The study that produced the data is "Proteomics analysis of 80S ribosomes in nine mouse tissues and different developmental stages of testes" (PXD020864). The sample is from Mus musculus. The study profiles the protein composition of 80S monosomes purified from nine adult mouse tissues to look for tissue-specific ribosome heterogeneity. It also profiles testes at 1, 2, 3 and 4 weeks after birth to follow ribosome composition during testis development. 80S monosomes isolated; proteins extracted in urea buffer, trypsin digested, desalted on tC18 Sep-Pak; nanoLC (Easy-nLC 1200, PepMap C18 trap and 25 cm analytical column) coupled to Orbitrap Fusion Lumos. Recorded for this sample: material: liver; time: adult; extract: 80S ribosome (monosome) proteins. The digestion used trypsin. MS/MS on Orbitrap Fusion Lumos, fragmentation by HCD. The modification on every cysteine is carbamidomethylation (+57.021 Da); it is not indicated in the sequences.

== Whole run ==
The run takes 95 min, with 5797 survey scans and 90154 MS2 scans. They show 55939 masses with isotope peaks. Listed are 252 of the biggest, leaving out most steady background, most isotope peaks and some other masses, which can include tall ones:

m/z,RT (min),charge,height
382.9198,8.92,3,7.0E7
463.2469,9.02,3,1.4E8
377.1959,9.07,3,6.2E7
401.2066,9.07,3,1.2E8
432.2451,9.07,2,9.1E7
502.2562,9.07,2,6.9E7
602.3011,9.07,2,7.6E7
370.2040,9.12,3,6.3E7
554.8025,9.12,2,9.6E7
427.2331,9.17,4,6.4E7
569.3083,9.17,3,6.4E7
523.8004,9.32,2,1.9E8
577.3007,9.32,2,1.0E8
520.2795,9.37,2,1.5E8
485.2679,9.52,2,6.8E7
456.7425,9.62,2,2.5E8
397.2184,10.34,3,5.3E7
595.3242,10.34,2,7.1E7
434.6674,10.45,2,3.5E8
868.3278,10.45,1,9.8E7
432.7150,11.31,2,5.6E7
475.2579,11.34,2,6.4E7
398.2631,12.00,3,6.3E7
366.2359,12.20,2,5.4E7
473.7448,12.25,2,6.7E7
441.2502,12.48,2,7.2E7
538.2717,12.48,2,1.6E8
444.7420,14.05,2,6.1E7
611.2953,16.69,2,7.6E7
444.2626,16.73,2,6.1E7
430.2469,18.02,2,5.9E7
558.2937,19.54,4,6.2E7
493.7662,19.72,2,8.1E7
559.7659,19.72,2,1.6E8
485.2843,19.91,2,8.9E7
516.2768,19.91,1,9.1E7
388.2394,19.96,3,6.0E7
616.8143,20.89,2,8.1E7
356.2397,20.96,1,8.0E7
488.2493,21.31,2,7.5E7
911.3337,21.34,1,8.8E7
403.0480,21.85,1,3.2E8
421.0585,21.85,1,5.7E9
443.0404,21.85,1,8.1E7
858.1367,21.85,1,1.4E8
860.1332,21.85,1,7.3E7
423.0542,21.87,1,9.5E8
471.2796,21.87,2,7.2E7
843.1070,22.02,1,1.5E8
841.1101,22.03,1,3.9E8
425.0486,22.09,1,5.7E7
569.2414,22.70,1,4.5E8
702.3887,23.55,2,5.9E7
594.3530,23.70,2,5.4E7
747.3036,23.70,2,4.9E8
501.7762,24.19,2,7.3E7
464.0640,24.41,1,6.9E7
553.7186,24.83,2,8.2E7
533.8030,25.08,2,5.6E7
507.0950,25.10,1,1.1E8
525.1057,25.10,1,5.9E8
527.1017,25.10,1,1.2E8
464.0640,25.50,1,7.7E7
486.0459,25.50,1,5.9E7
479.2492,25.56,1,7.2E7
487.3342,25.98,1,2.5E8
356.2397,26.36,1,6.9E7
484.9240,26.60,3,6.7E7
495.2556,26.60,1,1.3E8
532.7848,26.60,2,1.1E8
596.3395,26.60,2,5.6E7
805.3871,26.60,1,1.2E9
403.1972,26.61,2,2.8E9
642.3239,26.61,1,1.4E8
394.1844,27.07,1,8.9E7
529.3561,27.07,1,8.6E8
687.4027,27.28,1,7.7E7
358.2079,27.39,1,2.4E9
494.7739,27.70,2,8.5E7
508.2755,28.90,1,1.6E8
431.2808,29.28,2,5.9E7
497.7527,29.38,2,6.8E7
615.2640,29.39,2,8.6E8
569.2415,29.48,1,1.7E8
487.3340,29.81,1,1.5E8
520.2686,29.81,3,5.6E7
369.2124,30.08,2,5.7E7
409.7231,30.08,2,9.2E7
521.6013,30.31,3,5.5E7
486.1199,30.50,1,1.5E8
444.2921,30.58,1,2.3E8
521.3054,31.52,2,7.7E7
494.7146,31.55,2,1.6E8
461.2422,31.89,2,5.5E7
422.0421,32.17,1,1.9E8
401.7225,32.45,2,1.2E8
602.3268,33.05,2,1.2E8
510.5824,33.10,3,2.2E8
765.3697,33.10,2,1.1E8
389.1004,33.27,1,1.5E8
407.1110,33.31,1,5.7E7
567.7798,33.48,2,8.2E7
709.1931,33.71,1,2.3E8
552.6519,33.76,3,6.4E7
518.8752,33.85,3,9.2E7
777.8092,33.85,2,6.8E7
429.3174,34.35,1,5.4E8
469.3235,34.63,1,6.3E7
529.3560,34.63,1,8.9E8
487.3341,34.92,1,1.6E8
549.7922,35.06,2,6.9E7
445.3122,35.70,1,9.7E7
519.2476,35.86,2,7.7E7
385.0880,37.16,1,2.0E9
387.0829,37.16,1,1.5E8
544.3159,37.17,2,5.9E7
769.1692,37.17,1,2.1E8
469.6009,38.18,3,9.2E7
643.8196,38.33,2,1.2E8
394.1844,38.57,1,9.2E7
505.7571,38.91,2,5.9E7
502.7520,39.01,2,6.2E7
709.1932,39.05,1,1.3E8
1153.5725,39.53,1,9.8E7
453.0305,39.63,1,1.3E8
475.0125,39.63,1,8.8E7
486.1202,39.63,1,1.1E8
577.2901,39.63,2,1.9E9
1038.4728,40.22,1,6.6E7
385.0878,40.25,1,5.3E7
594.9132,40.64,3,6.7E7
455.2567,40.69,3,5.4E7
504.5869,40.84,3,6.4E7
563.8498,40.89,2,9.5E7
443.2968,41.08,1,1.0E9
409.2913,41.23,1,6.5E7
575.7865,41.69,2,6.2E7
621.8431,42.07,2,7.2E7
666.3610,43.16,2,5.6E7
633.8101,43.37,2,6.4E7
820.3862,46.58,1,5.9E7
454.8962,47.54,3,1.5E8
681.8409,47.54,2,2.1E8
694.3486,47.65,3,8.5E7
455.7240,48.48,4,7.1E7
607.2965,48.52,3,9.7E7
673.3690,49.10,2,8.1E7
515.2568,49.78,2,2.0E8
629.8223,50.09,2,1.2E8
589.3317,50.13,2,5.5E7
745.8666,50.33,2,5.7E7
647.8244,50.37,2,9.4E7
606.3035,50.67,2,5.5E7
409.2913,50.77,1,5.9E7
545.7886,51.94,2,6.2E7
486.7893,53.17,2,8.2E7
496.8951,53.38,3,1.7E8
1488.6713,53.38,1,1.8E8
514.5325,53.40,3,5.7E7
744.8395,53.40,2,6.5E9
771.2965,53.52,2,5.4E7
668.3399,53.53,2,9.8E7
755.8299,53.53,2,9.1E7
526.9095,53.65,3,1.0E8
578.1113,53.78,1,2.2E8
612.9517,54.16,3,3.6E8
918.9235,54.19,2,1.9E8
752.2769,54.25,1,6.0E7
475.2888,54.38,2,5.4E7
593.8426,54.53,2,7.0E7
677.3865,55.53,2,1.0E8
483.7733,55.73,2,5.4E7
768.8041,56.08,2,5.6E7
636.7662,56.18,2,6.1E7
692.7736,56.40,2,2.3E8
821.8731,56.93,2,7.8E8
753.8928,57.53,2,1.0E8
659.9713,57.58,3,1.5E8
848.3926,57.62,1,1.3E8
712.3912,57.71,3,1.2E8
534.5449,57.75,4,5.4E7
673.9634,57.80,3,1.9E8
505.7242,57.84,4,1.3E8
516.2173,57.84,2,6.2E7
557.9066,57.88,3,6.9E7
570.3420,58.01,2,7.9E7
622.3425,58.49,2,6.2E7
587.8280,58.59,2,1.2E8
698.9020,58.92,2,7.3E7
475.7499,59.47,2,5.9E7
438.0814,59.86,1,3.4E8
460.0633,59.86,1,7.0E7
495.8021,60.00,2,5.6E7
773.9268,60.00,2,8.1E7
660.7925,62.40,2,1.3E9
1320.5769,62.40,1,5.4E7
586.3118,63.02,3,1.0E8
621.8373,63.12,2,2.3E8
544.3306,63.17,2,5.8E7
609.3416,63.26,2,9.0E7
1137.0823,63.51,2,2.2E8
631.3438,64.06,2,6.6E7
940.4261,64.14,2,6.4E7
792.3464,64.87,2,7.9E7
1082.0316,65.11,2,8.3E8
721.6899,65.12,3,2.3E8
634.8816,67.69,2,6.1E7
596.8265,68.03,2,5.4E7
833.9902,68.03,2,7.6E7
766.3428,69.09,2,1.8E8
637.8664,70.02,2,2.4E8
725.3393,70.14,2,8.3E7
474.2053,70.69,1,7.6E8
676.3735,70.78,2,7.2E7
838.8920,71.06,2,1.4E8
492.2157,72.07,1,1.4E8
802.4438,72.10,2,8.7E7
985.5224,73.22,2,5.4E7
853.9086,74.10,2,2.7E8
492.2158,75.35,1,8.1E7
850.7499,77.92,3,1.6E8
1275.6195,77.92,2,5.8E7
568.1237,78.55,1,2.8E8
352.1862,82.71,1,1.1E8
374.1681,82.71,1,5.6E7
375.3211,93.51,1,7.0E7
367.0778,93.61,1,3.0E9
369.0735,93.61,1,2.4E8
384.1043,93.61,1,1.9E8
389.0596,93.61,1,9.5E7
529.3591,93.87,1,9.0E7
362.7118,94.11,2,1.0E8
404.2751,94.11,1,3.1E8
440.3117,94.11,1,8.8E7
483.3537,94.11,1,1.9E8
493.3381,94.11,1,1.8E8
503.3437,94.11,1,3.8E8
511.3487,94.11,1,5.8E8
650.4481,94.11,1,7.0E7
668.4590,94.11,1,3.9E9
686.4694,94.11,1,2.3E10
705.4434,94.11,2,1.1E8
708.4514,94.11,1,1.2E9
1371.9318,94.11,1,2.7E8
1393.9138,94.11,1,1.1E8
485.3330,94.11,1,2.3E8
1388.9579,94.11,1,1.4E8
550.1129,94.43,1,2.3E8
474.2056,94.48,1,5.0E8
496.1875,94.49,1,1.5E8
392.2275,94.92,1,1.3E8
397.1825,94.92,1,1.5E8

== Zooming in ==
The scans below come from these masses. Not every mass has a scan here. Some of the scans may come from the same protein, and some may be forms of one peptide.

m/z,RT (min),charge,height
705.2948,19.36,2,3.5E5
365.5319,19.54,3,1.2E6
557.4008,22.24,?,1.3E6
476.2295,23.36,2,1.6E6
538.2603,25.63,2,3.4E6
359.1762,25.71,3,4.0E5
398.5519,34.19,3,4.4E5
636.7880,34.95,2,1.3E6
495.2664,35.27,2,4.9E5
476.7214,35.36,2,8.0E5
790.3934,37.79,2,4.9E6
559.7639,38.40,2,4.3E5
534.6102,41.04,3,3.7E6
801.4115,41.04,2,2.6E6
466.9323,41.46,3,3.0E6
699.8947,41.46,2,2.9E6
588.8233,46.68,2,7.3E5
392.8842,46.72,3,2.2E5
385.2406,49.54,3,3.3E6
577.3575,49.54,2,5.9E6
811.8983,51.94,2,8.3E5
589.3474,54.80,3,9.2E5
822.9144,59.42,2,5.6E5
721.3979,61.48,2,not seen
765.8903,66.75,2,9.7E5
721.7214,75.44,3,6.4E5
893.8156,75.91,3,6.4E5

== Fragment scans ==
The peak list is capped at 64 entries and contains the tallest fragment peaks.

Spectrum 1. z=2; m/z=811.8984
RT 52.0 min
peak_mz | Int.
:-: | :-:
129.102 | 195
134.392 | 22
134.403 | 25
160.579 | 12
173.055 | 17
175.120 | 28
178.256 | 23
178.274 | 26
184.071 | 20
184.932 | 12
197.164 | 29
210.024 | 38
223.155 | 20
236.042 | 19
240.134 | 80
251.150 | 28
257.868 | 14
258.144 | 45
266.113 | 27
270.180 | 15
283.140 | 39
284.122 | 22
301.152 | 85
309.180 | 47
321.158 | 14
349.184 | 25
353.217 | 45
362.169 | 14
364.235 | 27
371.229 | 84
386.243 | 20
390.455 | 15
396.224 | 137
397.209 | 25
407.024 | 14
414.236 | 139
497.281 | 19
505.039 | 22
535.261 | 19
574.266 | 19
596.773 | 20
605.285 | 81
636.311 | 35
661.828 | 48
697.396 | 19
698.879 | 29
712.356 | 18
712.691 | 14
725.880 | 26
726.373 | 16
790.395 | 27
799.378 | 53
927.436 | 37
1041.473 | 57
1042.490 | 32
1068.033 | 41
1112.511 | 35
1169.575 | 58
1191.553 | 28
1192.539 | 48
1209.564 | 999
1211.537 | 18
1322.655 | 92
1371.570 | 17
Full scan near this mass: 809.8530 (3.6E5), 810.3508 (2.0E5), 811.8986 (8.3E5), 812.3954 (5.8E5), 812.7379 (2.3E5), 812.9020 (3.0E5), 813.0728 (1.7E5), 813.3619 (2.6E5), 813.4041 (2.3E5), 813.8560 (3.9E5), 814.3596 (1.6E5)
Top candidate: (carb)-EKLPANQYTWSSR
Estimated confidence: probable
Marked peaks:
1209.564,y10
414.236,b3
396.224,b3-H2O
1322.655,y11
301.152,b2
605.285,y10++
1041.473,y8
799.378,y6
661.828,y11++
1192.539,y10-NH3
283.140,b2-H2O
927.436,y7
636.311,y5
1112.511,y9
1191.553,y10-H2O
175.120,y1
725.880,y12++
397.209,b3-NH3
349.184,y3
284.122,b2-NH3
596.773,y10-NH3++
386.243,a3
535.261,y4
574.266,internal PANQY
173.055,b1

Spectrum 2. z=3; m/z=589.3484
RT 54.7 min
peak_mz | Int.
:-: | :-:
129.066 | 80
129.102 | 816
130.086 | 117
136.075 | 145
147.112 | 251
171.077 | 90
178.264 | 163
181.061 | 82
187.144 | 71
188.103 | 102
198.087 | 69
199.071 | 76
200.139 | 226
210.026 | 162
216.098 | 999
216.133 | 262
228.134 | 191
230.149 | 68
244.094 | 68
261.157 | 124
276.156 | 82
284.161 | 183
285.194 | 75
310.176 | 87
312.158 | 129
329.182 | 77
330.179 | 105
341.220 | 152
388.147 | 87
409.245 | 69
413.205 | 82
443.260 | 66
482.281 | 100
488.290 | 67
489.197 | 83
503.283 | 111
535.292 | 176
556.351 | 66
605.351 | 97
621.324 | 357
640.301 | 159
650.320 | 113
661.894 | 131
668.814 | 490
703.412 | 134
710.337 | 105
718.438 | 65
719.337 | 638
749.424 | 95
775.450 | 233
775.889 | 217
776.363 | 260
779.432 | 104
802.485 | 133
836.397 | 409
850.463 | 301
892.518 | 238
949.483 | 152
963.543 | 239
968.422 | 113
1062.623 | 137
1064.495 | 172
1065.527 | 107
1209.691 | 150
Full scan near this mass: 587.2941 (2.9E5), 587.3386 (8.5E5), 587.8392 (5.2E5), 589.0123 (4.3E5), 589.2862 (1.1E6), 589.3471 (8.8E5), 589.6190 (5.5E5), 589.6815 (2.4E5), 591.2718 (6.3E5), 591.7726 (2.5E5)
Top candidate: LKPRPSSPQAFLISPK
Estimated confidence: likely
Marked peaks:
147.112,y1
1209.691,b11
1062.623,b10
661.894,b12++
130.086,y1-NH3
605.351,b11++
718.438,b13++

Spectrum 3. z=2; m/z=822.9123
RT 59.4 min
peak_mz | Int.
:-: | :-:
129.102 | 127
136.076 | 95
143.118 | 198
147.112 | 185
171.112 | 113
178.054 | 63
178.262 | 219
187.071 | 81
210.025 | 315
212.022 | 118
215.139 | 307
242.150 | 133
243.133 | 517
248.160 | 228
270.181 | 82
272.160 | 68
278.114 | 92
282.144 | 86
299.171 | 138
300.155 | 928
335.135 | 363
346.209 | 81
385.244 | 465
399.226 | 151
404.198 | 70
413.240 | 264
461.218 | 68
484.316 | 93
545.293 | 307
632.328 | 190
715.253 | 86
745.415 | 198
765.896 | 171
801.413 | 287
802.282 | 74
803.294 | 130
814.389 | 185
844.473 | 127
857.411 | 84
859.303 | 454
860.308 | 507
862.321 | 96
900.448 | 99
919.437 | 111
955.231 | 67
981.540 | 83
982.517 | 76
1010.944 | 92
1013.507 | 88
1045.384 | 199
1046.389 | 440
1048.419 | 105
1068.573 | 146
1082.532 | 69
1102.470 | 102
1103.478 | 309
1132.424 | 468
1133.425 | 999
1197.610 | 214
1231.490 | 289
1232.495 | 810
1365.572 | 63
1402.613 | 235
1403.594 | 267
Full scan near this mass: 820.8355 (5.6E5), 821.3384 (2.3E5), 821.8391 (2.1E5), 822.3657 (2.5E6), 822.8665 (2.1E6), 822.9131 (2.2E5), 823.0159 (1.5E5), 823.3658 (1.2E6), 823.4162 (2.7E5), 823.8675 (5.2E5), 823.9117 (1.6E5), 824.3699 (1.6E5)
Top candidate: (carb)-AYGIESHVLSPAETK
Estimated confidence: probable
Marked peaks:
335.135,b3
545.293,y5
248.160,y2
745.415,y7
632.328,y6
147.112,y1
765.896,y14++
1068.573,y10
129.102,y1-H2O
844.473,y8
136.076,Y immonium
278.114,b2
1013.507,b9
981.540,y9
1082.532,b10-H2O

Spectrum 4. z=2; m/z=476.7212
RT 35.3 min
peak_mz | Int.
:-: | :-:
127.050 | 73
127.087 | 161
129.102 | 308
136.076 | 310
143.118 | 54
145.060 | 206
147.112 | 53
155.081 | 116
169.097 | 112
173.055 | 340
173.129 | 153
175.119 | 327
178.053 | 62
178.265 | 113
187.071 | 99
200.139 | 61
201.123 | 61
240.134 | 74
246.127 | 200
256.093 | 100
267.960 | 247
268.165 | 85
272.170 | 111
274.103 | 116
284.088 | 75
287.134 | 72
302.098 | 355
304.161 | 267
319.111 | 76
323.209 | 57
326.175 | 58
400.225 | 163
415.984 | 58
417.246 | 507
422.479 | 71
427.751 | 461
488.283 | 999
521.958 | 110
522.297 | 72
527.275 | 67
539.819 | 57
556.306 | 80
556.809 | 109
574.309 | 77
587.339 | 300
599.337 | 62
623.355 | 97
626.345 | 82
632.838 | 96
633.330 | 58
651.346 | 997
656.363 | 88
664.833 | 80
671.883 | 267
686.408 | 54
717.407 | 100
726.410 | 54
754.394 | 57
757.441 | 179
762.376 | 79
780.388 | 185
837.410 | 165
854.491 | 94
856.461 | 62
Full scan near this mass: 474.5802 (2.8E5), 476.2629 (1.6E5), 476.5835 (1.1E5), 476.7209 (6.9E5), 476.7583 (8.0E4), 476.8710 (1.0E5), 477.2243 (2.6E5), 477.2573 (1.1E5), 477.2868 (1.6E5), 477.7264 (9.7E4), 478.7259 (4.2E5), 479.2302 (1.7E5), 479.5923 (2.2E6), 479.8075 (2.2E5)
Top candidate: N(deam)GEYALER
Estimated confidence: confident
Marked peaks:
488.283,y4
651.346,y5
417.246,y3
302.098,b3
173.055,b2
175.119,y1
136.076,Y immonium
304.161,y2
145.060,a2
780.388,y6
837.410,y7
274.103,a3
187.071,internal GE
762.376,y6-H2O
284.088,b3-H2O
287.134,y2-NH3
326.175,y5++
633.330,y5-H2O

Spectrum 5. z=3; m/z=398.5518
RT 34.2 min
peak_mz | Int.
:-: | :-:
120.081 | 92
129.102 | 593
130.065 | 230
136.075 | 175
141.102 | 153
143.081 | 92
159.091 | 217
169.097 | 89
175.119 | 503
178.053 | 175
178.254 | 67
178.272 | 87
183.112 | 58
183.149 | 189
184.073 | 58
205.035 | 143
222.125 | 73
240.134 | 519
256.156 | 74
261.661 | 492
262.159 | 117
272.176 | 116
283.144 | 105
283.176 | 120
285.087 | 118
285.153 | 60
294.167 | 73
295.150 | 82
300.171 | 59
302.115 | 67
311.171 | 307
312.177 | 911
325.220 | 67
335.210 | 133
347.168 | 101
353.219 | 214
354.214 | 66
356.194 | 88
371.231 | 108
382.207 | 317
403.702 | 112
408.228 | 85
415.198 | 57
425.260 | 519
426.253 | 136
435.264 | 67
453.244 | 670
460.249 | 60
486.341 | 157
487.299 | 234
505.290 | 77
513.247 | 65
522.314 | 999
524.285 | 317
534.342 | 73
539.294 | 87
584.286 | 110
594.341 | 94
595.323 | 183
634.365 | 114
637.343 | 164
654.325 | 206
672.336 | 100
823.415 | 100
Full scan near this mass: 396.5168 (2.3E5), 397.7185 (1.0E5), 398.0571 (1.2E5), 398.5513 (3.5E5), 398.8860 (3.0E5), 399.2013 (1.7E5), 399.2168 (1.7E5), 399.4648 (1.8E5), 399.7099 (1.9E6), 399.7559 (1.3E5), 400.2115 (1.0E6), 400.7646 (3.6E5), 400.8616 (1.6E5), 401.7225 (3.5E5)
Top candidate: EKIWDPIHR
Estimated confidence: confident
Marked peaks:
522.314,y4
312.177,y2
240.134,b2-H2O
425.260,y3
175.119,y1
261.661,y4++
524.285,y8-NH3++
159.091,W immonium
353.219,b3-H2O
654.325,b5-H2O
637.343,y5
272.176,internal IW-CO
403.702,y6-NH3++
371.231,b3
823.415,y6
672.336,b5
539.294,b4-H2O
295.150,y2-NH3
505.290,y4-NH3
294.167,y2-H2O
302.115,internal WD
300.171,internal IW
415.198,internal IWD

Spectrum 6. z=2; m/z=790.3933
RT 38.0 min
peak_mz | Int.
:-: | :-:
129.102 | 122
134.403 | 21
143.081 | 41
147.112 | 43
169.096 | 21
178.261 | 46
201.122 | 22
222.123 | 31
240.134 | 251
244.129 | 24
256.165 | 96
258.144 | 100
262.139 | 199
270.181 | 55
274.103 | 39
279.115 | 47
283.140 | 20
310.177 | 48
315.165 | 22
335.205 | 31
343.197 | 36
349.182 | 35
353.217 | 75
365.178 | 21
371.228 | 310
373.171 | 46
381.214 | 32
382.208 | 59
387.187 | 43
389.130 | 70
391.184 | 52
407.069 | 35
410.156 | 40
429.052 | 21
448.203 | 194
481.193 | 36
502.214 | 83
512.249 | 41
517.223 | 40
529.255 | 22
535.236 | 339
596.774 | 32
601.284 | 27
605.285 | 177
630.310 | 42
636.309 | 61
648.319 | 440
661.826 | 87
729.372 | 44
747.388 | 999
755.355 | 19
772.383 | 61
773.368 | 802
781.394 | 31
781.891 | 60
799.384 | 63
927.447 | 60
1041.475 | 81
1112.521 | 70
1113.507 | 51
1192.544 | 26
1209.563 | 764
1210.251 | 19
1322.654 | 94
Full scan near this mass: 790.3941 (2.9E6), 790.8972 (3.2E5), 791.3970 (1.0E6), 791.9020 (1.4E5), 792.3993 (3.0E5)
Against scan 1, this peptide measures about 43.01 Da lighter. The peaks in common include scan 1's y3, y5, y8, y9, y10, y10++, y11 and y11++. Shifted by that mass: that scan's b2 to 258.144, b3 to 371.228.
Top candidate: EKLPANQYTWSSR
Estimated confidence: confident
Marked peaks:
1209.563,y10
371.228,b3
240.134,b2-H2O
605.285,y10++
258.144,b2
1322.654,y11
661.826,y11++
1041.475,y8
353.217,b3-H2O
1112.521,y9
636.309,y5
382.208,b7-H2O++
391.184,y6-H2O++
349.182,y3
596.774,y10-NH3++
781.394,precursor-H2O++
1192.544,y10-NH3
283.140,internal PAN

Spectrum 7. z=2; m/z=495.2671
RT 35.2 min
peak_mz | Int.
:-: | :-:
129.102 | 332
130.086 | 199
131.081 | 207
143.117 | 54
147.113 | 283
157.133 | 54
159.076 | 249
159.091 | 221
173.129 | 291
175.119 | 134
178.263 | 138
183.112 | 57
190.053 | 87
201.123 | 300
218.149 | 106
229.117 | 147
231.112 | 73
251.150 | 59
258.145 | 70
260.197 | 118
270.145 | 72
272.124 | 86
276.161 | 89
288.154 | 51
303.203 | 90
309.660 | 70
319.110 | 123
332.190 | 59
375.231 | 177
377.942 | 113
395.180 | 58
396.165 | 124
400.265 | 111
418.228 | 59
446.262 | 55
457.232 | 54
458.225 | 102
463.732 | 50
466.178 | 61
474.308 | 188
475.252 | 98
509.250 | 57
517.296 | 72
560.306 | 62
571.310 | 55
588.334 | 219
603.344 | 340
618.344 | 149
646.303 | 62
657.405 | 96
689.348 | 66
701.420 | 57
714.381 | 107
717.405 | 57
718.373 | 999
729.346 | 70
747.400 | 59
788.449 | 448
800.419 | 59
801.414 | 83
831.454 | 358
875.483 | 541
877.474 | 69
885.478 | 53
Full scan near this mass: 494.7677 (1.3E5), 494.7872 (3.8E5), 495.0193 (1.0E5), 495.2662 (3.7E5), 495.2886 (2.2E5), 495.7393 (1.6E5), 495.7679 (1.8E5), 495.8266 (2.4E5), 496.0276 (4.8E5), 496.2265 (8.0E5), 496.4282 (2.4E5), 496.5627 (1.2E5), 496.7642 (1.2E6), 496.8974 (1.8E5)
Top candidate: NSAVKDVEK
Estimated confidence: confident
Marked peaks:
875.483,y8
788.449,y7
129.102,y1-H2O
147.113,y1
130.086,y1-NH3
375.231,y3
618.344,y5
714.381,b7
276.161,y2
258.145,y2-H2O
717.405,y6
Further peaks fit a co-eluting peptide: ISSLLQEAK, charge 2, m/z 494.79; its peaks: b2 201.123, y2 218.149, b3 288.154, y4 475.252, y5 588.334, y6 701.420

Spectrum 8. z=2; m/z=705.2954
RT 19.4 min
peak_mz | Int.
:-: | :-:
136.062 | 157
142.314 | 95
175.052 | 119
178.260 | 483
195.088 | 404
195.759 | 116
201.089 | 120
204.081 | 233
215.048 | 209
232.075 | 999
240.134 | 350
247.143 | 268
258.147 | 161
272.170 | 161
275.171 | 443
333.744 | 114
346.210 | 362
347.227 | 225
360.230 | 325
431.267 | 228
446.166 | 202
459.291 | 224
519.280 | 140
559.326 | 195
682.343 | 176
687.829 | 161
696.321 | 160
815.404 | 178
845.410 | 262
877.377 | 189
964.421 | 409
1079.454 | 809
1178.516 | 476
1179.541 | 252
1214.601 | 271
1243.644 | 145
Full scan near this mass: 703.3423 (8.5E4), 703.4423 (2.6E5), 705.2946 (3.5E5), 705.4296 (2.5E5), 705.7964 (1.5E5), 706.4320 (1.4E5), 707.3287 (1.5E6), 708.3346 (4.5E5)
Top candidate: ACVDSNEN(deam)GDLSK
Estimated confidence: probable
Lower-ranked matches: ACVDSN(deam)ENGDLSK, unlikely
These differ only in where the modification sits.
Marked peaks (first sequence):
232.075,b2
1079.454,y10
1178.516,y11
964.421,y9
204.081,a2
347.227,y3
446.166,b4
877.377,y8
519.280,y5

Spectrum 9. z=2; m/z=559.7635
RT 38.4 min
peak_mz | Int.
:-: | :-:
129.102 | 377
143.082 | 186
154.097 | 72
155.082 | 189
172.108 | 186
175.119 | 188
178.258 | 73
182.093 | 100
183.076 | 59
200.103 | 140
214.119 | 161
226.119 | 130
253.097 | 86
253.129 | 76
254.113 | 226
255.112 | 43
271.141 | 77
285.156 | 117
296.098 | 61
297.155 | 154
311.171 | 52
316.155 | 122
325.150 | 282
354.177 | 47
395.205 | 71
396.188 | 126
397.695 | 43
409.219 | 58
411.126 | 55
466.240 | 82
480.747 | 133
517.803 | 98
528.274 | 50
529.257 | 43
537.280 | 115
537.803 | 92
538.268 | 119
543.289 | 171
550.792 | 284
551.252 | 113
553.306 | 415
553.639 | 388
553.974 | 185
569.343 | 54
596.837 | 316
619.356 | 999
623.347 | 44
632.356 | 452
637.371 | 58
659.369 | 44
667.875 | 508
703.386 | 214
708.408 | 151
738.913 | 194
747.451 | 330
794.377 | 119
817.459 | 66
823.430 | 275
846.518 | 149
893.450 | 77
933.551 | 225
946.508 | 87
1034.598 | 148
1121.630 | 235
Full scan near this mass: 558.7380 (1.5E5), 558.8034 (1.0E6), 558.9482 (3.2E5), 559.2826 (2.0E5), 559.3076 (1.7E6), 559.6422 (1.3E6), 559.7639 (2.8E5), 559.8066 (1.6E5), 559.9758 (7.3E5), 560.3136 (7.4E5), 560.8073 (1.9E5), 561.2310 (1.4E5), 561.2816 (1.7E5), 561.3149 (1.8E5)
Top candidate: (carb)-DHDASVYLR
Estimated confidence: likely
Marked peaks:
619.356,y5-H2O
823.430,y7
175.119,y1
708.408,y6
480.747,y8++
551.252,precursor-NH3++
296.098,b2
637.371,y5
411.126,b3

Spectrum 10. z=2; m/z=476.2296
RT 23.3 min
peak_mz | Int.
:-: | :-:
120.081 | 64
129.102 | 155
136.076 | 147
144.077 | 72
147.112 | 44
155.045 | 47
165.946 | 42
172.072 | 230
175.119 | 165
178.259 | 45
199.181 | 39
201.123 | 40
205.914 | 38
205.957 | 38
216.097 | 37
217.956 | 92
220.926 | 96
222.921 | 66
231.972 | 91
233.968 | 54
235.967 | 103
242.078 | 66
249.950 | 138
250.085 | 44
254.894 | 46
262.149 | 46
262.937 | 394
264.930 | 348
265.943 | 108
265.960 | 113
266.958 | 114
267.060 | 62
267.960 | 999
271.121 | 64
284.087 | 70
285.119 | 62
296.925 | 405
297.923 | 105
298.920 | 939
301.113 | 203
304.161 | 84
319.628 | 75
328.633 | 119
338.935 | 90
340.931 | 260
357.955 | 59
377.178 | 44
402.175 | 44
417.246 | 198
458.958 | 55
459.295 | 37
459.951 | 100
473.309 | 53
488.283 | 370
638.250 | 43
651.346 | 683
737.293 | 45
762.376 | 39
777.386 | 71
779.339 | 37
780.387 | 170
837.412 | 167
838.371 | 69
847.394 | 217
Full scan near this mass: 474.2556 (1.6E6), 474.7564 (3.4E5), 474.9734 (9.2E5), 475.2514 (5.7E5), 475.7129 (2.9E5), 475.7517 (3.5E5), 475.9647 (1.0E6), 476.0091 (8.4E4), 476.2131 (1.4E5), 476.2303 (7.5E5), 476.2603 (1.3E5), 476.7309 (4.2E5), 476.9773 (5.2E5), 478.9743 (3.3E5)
Relative to scan 4, the neutral mass is about 0.98 Da lighter. Shared peaks include that scan's y1, y2, y3, y4, y5, y6 and y7. Moved by the same mass: scan 4's b2 to 172.072, b3 to 301.113.
Top candidate: NGEYALER
Estimated confidence: confident
Marked peaks:
651.346,y5
488.283,y4
172.072,b2
301.113,b3
417.246,y3
780.387,y6
837.412,y7
175.119,y1
136.076,Y immonium
304.161,y2
144.077,a2
284.087,b3-NH3
155.045,b2-NH3
762.376,y6-H2O

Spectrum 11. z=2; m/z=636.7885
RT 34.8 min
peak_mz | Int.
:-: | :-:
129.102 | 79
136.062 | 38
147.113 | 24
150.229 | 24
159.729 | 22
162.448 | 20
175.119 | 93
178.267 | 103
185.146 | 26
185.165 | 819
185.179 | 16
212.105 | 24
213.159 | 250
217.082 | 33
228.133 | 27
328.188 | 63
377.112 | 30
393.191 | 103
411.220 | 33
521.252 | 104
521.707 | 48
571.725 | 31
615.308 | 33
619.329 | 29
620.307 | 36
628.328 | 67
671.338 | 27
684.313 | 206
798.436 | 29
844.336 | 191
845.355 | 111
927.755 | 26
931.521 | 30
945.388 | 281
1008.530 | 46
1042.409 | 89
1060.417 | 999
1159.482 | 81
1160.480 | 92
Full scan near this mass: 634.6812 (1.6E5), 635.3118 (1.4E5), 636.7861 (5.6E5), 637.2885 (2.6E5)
Top candidate: LVDTCYQSMR
Estimated confidence: confident
Marked peaks:
1060.417,y8
185.165,a2
945.388,y7
213.159,b2
684.313,y5
844.336,y6
521.252,y4
393.191,y3
175.119,y1
1160.480,y9 M+1
1042.409,y8-H2O
1159.482,y9
328.188,b3
521.707,y8-H2O++
217.082,internal DT
411.220,b4-H2O
571.725,y9-NH3++
377.112,internal DTC

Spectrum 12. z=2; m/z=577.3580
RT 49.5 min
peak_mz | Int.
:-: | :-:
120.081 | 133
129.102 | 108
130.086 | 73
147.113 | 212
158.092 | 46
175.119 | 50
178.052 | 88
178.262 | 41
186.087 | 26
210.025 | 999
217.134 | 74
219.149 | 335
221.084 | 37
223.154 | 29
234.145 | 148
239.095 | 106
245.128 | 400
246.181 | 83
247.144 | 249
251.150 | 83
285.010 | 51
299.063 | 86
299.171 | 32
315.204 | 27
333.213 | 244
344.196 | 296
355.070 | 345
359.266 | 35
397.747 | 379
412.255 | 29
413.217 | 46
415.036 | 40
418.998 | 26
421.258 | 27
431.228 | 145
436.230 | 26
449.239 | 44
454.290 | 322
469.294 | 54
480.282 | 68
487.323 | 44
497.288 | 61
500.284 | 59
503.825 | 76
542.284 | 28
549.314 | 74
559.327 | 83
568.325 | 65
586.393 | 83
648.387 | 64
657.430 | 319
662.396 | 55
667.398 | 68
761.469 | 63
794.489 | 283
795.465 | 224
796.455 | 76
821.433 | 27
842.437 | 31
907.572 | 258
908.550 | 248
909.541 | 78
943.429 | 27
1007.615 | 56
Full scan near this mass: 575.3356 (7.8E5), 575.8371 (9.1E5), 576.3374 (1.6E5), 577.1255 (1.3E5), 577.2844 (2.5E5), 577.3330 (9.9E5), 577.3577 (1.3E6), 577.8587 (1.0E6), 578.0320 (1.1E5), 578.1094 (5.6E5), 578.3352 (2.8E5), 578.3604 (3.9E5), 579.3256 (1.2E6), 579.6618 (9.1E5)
Top candidate: FVLHAVQLVK
Estimated confidence: confident
Marked peaks:
397.747,y7++
219.149,a2
454.290,y8++
657.430,y6
794.489,y7
907.572,y8
247.144,b2
147.113,y1
120.081,F immonium
129.102,y1-H2O
246.181,y2
251.150,internal LH
586.393,y5
503.825,y9++
130.086,y1-NH3
667.398,b6
568.325,b5
497.288,b4
1007.615,b9
469.294,a4
487.323,y4
359.266,y3
299.171,internal AVQ
223.154,internal LH-CO
412.255,internal AVQL
421.258,internal VLHA
436.230,internal HAVQ

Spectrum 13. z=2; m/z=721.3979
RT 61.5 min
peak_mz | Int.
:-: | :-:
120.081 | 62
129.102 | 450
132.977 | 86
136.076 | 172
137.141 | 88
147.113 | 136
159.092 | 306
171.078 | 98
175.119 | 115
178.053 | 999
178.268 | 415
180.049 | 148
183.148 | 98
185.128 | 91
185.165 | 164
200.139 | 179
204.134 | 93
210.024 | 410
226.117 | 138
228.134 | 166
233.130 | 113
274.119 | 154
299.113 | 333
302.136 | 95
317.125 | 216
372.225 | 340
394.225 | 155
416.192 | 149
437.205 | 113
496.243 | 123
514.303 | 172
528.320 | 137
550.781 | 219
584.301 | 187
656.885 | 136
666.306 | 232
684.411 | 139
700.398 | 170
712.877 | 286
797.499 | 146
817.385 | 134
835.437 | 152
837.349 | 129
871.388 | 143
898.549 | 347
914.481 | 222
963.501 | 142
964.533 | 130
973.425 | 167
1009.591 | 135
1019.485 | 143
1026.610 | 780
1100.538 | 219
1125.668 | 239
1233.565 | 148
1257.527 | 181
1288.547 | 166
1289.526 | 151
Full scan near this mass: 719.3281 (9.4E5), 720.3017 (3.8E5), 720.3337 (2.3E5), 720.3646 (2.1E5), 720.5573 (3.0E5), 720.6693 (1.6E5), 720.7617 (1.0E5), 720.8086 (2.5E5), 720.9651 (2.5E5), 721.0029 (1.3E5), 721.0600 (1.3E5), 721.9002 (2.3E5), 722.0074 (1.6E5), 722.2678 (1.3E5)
Top candidate: (carb)-SWVQTLRPVNAK
Estimated confidence: probable
Marked peaks:
1026.610,y9
129.102,y1-H2O
898.549,y8
299.113,b2-H2O
159.092,W immonium
712.877,precursor-NH3++
1125.668,y10
914.481,b7
317.125,b2
200.139,y2-H2O
416.192,b3
797.499,y7
684.411,y6
528.320,y5
147.113,y1
1009.591,y9-NH3

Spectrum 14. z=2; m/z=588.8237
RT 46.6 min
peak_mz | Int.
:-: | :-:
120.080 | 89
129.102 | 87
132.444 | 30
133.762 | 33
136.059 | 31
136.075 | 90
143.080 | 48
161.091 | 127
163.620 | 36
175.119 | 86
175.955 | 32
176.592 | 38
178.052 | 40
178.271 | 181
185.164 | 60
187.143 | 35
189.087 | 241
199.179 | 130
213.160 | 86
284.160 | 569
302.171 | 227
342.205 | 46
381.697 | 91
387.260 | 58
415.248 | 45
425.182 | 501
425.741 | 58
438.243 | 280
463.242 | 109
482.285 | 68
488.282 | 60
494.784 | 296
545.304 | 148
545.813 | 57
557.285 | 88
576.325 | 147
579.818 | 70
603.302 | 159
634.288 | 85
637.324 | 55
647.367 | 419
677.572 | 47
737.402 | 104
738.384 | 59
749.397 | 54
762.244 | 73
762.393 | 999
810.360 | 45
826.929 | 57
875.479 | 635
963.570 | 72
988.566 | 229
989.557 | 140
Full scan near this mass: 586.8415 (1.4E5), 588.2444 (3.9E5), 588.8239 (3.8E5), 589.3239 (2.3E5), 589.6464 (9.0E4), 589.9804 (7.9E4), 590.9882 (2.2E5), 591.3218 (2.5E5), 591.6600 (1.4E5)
Top candidate: STLIDALCRK
Estimated confidence: confident
Marked peaks:
762.393,y6
875.479,y7
284.160,b3-H2O
647.367,y5
494.784,y8++
438.243,y7++
189.087,b2
988.566,y8
302.171,b3
545.304,y9++
576.325,y4
161.091,a2
463.242,y3
381.697,y6++
129.102,y1-H2O
579.818,precursor-H2O++
387.260,a4
342.205,internal LID
415.248,b4

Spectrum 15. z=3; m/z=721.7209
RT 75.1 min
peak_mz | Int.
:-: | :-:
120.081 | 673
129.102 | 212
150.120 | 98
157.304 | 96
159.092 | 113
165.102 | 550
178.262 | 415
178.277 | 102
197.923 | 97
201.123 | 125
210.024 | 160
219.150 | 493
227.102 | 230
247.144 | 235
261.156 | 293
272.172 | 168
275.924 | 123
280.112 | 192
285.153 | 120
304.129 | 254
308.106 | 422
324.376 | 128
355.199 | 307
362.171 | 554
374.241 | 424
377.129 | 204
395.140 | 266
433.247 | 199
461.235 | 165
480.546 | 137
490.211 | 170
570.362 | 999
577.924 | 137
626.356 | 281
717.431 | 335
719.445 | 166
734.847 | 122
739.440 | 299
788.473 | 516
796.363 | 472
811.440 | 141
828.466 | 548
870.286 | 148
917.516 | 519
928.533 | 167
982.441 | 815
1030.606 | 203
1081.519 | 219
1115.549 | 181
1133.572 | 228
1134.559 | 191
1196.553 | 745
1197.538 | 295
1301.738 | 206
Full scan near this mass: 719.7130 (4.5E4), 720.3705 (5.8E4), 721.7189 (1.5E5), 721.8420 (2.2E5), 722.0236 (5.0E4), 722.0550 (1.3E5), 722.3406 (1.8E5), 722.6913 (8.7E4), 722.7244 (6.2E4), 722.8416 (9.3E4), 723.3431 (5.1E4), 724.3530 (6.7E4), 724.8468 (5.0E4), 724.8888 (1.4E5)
Top candidate: FCSLPEKGTLIEAFPVLGGK
Estimated confidence: confident
Marked peaks:
570.362,y6
120.081,F immonium
828.466,y16++
917.516,y9
788.473,y8
374.241,y4
308.106,b2
717.431,y7
355.199,internal PEK
261.156,y3
626.356,internal PEKGTL
395.140,b3
227.102,internal PE
1133.572,b10
129.102,y1-H2O
1301.738,y13
377.129,b3-H2O
1030.606,y10
280.112,a2
1115.549,b10-H2O
490.211,b4-H2O
928.533,y18++
201.123,internal SL
Further peaks fit a co-eluting peptide: FVDVWTYEMPR, charge 2, m/z 721.84; its peaks: b2 247.144, y2 272.172, b3 362.171, y6 796.363, y7 982.441, y8 1081.519

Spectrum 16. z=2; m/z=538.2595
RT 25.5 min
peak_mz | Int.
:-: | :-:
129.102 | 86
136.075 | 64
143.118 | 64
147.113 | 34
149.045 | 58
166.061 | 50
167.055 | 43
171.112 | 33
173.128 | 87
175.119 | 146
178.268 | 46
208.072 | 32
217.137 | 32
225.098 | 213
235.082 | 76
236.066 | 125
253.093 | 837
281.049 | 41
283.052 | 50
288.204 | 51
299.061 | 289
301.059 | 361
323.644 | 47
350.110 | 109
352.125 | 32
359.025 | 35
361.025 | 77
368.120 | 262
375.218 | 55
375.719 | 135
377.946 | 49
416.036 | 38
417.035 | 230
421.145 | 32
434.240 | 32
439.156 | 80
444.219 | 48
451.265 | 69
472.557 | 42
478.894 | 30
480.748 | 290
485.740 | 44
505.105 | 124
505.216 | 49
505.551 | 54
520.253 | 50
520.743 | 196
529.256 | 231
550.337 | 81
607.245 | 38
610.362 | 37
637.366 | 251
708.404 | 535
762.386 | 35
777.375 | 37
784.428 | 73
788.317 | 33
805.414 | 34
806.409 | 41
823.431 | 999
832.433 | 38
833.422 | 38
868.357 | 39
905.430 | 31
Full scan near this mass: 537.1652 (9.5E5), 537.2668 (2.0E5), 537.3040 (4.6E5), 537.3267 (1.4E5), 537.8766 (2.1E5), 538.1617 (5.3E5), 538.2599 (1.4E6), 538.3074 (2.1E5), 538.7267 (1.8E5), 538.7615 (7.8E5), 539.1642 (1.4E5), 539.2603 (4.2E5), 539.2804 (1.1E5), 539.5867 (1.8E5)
Top candidate: DHDASVYLR
Estimated confidence: confident
Marked peaks:
823.431,y7
253.093,b2
708.404,y6
480.748,y8++
368.120,b3
637.366,y5
529.256,precursor-H2O++
225.098,a2
175.119,y1
350.110,b3-H2O
550.337,y4
439.156,b4
235.082,b2-H2O
451.265,y3
136.075,Y immonium
288.204,y2
806.409,y7-NH3
607.245,b6-H2O
805.414,y7-H2O
788.317,b7
421.145,b4-H2O
434.240,y3-NH3

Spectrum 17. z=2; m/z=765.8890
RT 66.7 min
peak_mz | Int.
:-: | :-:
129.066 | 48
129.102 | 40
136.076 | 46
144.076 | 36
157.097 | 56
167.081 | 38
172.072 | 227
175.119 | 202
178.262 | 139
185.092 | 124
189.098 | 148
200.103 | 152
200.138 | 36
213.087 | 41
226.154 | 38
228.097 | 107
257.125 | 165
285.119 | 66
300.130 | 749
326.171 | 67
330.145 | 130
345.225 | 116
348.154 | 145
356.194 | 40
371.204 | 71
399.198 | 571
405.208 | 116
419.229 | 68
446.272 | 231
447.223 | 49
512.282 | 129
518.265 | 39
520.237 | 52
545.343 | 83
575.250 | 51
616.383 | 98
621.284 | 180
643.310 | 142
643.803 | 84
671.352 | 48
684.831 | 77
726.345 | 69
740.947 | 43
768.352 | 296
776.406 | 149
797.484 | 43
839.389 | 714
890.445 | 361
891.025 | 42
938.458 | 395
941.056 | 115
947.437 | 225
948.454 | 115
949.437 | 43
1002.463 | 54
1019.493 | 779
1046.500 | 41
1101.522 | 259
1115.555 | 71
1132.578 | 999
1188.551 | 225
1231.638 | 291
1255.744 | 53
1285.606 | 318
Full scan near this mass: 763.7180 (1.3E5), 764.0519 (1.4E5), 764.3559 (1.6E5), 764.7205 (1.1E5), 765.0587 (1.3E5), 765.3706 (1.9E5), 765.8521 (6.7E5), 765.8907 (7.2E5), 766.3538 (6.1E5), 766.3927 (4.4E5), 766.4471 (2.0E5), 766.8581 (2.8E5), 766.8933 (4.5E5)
Top candidate: (carb)-GAQVIENCAVTGIR
Estimated confidence: probable
Marked peaks:
1132.578,y10
1019.493,y9
300.130,b3
399.198,b4
890.445,y8
1231.638,y11
446.272,y4
172.072,b2
175.119,y1
200.103,internal AQ
776.406,y7
512.282,b5
345.225,y3
616.383,y6
545.343,y5
1115.555,y10-NH3
371.204,a4
1002.463,y9-NH3
671.352,y12-H2O++
144.076,a2

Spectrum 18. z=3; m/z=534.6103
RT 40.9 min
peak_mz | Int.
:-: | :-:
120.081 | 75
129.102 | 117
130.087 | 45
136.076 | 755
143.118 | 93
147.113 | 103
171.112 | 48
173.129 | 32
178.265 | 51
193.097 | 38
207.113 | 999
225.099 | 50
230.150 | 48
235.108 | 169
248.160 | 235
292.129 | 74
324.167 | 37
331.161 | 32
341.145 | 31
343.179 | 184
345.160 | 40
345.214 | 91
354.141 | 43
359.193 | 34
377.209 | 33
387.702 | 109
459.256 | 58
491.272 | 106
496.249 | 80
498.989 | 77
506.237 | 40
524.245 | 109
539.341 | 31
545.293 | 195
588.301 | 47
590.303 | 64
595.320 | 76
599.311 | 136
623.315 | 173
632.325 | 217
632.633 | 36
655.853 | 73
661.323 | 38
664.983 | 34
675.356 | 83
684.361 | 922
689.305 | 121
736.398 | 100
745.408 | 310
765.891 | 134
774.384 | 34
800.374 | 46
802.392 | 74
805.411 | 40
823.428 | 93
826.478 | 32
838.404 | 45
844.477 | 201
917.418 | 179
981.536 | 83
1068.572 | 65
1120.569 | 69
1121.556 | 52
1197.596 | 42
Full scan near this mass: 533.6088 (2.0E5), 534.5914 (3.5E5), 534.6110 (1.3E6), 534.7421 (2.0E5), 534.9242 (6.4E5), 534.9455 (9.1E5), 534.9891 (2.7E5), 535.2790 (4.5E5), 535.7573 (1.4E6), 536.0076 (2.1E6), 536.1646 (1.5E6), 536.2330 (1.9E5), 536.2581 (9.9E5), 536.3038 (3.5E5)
Compared with scan 3, the neutral mass is about 43.00 Da lighter. Shared peaks include scan 3's y2, y5, y6, y7, y8, y9, y10 and y14++. Moved by the same mass: scan 3's b2 to 235.108, b3 to 292.129.
Top candidate: AYGIESHVLSPAETK
Estimated confidence: confident
Marked peaks:
207.113,a2
684.361,y13++
136.076,Y immonium
745.408,y7
248.160,y2
632.325,y6
844.477,y8
545.293,y5
235.108,b2
599.311,y11++
765.891,y14++
129.102,y1-H2O
491.272,y9++
147.113,y1
143.118,internal GI-CO
675.356,y13-H2O++
981.536,y9
292.129,b3
655.853,y12++
1068.572,y10
590.303,y11-H2O++
225.099,internal SH
171.112,internal GI
230.150,y2-H2O
130.087,y1-NH3
354.141,internal ESH
324.167,internal SHV
359.193,y3-H2O

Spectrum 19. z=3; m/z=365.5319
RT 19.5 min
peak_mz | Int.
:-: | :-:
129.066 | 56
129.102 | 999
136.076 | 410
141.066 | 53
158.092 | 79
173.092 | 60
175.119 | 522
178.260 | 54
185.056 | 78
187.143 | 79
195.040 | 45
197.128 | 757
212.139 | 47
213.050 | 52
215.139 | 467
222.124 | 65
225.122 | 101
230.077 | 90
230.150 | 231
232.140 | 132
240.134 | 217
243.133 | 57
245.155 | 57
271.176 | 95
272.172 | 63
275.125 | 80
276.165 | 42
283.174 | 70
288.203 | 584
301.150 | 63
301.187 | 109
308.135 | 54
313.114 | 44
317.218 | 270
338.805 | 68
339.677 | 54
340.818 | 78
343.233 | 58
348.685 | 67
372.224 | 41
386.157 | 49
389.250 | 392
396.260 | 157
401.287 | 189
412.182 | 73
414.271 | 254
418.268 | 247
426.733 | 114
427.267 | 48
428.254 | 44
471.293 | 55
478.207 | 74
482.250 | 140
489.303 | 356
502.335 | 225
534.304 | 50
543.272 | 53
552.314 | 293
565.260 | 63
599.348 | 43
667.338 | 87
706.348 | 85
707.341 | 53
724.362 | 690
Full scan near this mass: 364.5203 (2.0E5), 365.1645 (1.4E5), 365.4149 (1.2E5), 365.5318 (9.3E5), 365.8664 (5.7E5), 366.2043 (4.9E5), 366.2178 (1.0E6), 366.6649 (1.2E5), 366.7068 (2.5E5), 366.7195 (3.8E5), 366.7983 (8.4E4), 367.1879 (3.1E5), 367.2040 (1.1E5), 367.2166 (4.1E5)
Top candidate: LEKGDYTIR
Estimated confidence: confident
Marked peaks:
724.362,y6
288.203,y2
175.119,y1
215.139,a2
136.076,Y immonium
389.250,y3
552.314,y4
482.250,y8-H2O++
426.733,y7++
225.122,b2-H2O
271.176,y2-NH3
667.338,y5
158.092,y1-NH3
301.150,internal KGD
343.233,a3
243.133,b2
543.272,b5
707.341,y6-NH3
534.304,y4-H2O
428.254,b4
372.224,y3-NH3

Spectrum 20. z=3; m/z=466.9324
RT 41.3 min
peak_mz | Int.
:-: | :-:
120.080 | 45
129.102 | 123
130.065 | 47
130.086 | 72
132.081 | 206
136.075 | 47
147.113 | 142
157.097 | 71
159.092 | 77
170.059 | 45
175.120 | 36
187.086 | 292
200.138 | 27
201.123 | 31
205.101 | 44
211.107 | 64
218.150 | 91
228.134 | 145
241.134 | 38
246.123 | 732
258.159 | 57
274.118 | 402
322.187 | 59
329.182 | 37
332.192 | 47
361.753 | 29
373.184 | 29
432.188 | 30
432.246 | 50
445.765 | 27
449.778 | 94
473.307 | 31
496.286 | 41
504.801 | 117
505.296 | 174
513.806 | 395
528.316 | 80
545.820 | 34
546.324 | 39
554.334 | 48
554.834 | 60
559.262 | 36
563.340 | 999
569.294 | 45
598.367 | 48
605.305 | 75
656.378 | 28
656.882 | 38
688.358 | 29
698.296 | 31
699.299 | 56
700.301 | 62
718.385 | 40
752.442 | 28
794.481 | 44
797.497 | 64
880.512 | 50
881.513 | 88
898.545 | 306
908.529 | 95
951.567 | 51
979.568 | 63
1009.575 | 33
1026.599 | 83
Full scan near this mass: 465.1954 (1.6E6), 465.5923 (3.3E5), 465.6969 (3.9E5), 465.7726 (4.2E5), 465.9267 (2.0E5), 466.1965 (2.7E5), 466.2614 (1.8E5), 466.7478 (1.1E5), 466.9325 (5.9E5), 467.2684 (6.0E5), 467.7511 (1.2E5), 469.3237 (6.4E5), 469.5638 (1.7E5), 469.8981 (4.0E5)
Relative to scan 13, this peptide measures about 43.01 Da lighter. The peaks in common include that scan's y1, y5, y7, y8 and y9. Shifted by that mass: scan 13's b2 to 274.118, b3 to 373.184.
Top candidate: SWVQTLRPVNAK
Estimated confidence: confident
Marked peaks:
563.340,y10++
246.123,a2
274.118,b2
513.806,y9++
898.545,y8
505.296,y9-NH3++
228.134,internal VQ
147.113,y1
129.102,y1-H2O
504.801,y9-H2O++
449.778,y8++
218.150,y2
881.513,y8-NH3
1026.599,y9
528.316,y5
159.092,W immonium
130.086,y1-NH3
797.497,y7
554.834,y10-NH3++
554.334,y10-H2O++
332.192,y3
656.882,y11++ M+1
329.182,internal VQT
1009.575,y9-NH3
201.123,y2-NH3
373.184,b3
656.378,y11++
200.138,y2-H2O

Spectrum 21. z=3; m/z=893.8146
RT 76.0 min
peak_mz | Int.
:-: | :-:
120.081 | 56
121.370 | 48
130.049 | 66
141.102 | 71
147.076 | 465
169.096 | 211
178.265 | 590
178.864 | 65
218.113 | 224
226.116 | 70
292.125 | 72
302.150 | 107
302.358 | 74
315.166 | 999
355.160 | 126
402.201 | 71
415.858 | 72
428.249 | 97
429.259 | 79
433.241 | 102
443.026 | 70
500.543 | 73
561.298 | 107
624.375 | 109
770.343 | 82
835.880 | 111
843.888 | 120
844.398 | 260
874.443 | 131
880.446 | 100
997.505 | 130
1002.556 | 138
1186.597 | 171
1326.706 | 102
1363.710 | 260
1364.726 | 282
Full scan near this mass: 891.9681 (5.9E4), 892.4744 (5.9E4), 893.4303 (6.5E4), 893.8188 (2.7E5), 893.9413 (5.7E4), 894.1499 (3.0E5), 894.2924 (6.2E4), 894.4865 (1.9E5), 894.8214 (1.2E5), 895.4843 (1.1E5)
Top candidate: ATFLQISQIPQENSAIKEPGVLPAQ
Estimated confidence: probable
Marked peaks:
315.166,y3
147.076,y1
218.113,y2
1002.556,b9
355.160,internal PQE
302.150,b3-H2O
561.298,b5
433.241,b4
428.249,y4
130.049,y1-NH3
120.081,F immonium

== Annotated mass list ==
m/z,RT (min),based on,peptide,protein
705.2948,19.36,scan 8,ACVDSNEN(deam)GDLSK (site uncertain),Tpp2
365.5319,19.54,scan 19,LEKGDYTIR,Tpp2
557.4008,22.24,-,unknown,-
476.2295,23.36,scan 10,NGEYALER,Sardh
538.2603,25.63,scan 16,DHDASVYLR,Sardh
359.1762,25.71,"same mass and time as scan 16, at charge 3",DHDASVYLR,Sardh
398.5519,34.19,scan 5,EKIWDPIHR,Tpp2
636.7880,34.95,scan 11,LVDTCYQSMR,Agpat2
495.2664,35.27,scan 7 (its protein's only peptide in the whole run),NSAVKDVEK,Smc4 (rests on one peptide)
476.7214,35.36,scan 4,N(deam)GEYALER,Sardh
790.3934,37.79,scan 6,EKLPANQYTWSSR,Tpp2
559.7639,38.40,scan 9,(carb)-DHDASVYLR (uncertain),"Sardh, if the peptide is right"
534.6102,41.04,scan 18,AYGIESHVLSPAETK,Sardh
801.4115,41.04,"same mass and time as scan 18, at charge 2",AYGIESHVLSPAETK,Sardh
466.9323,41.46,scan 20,SWVQTLRPVNAK,Tpp2
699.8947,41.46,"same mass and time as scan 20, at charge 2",SWVQTLRPVNAK,Tpp2
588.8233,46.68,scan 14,STLIDALCRK,Tpp2
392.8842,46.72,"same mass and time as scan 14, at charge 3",STLIDALCRK,Tpp2
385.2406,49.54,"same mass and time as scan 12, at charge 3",FVLHAVQLVK,Tpp2
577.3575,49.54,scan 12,FVLHAVQLVK,Tpp2
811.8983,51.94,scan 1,(carb)-EKLPANQYTWSSR,Tpp2
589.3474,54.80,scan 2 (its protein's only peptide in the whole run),LKPRPSSPQAFLISPK (uncertain),"Uncharacterized protein (Q8CBN6), if the peptide is right (rests on one peptide)"
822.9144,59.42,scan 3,(carb)-AYGIESHVLSPAETK,Sardh
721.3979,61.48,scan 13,(carb)-SWVQTLRPVNAK,Tpp2
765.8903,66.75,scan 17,(carb)-GAQVIENCAVTGIR,Sardh
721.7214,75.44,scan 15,FCSLPEKGTLIEAFPVLGGK,Tpp2
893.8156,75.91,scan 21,ATFLQISQIPQENSAIKEPGVLPAQ,Agpat2

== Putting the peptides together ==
- Scans 1, 5, 6, 8, 12, 13, 14, 15, 19 and 20: 8 peptides of Tripeptidyl-peptidase 2 (Tpp2, Q64514). These scans cover residues 135-143, 208-220, 400-412, 688-697, 709-728, 792-803, 881-889 and 1131-1140 of its 1262 residues.
- Scans 3, 4, 10, 16, 17 and 18: 4 peptides of Sarcosine dehydrogenase, mitochondrial (Sardh, Q99LB7). These scans cover residues 175-189, 229-242, 313-321 and 886-893 of its 919 residues. Scan 9 may belong here too.
- Scans 11 and 21: 2 peptides of 1-acyl-sn-glycerol-3-phosphate acyltransferase beta (Agpat2, Q8K3K7). These scans cover residues 244-278 of its 278 residues.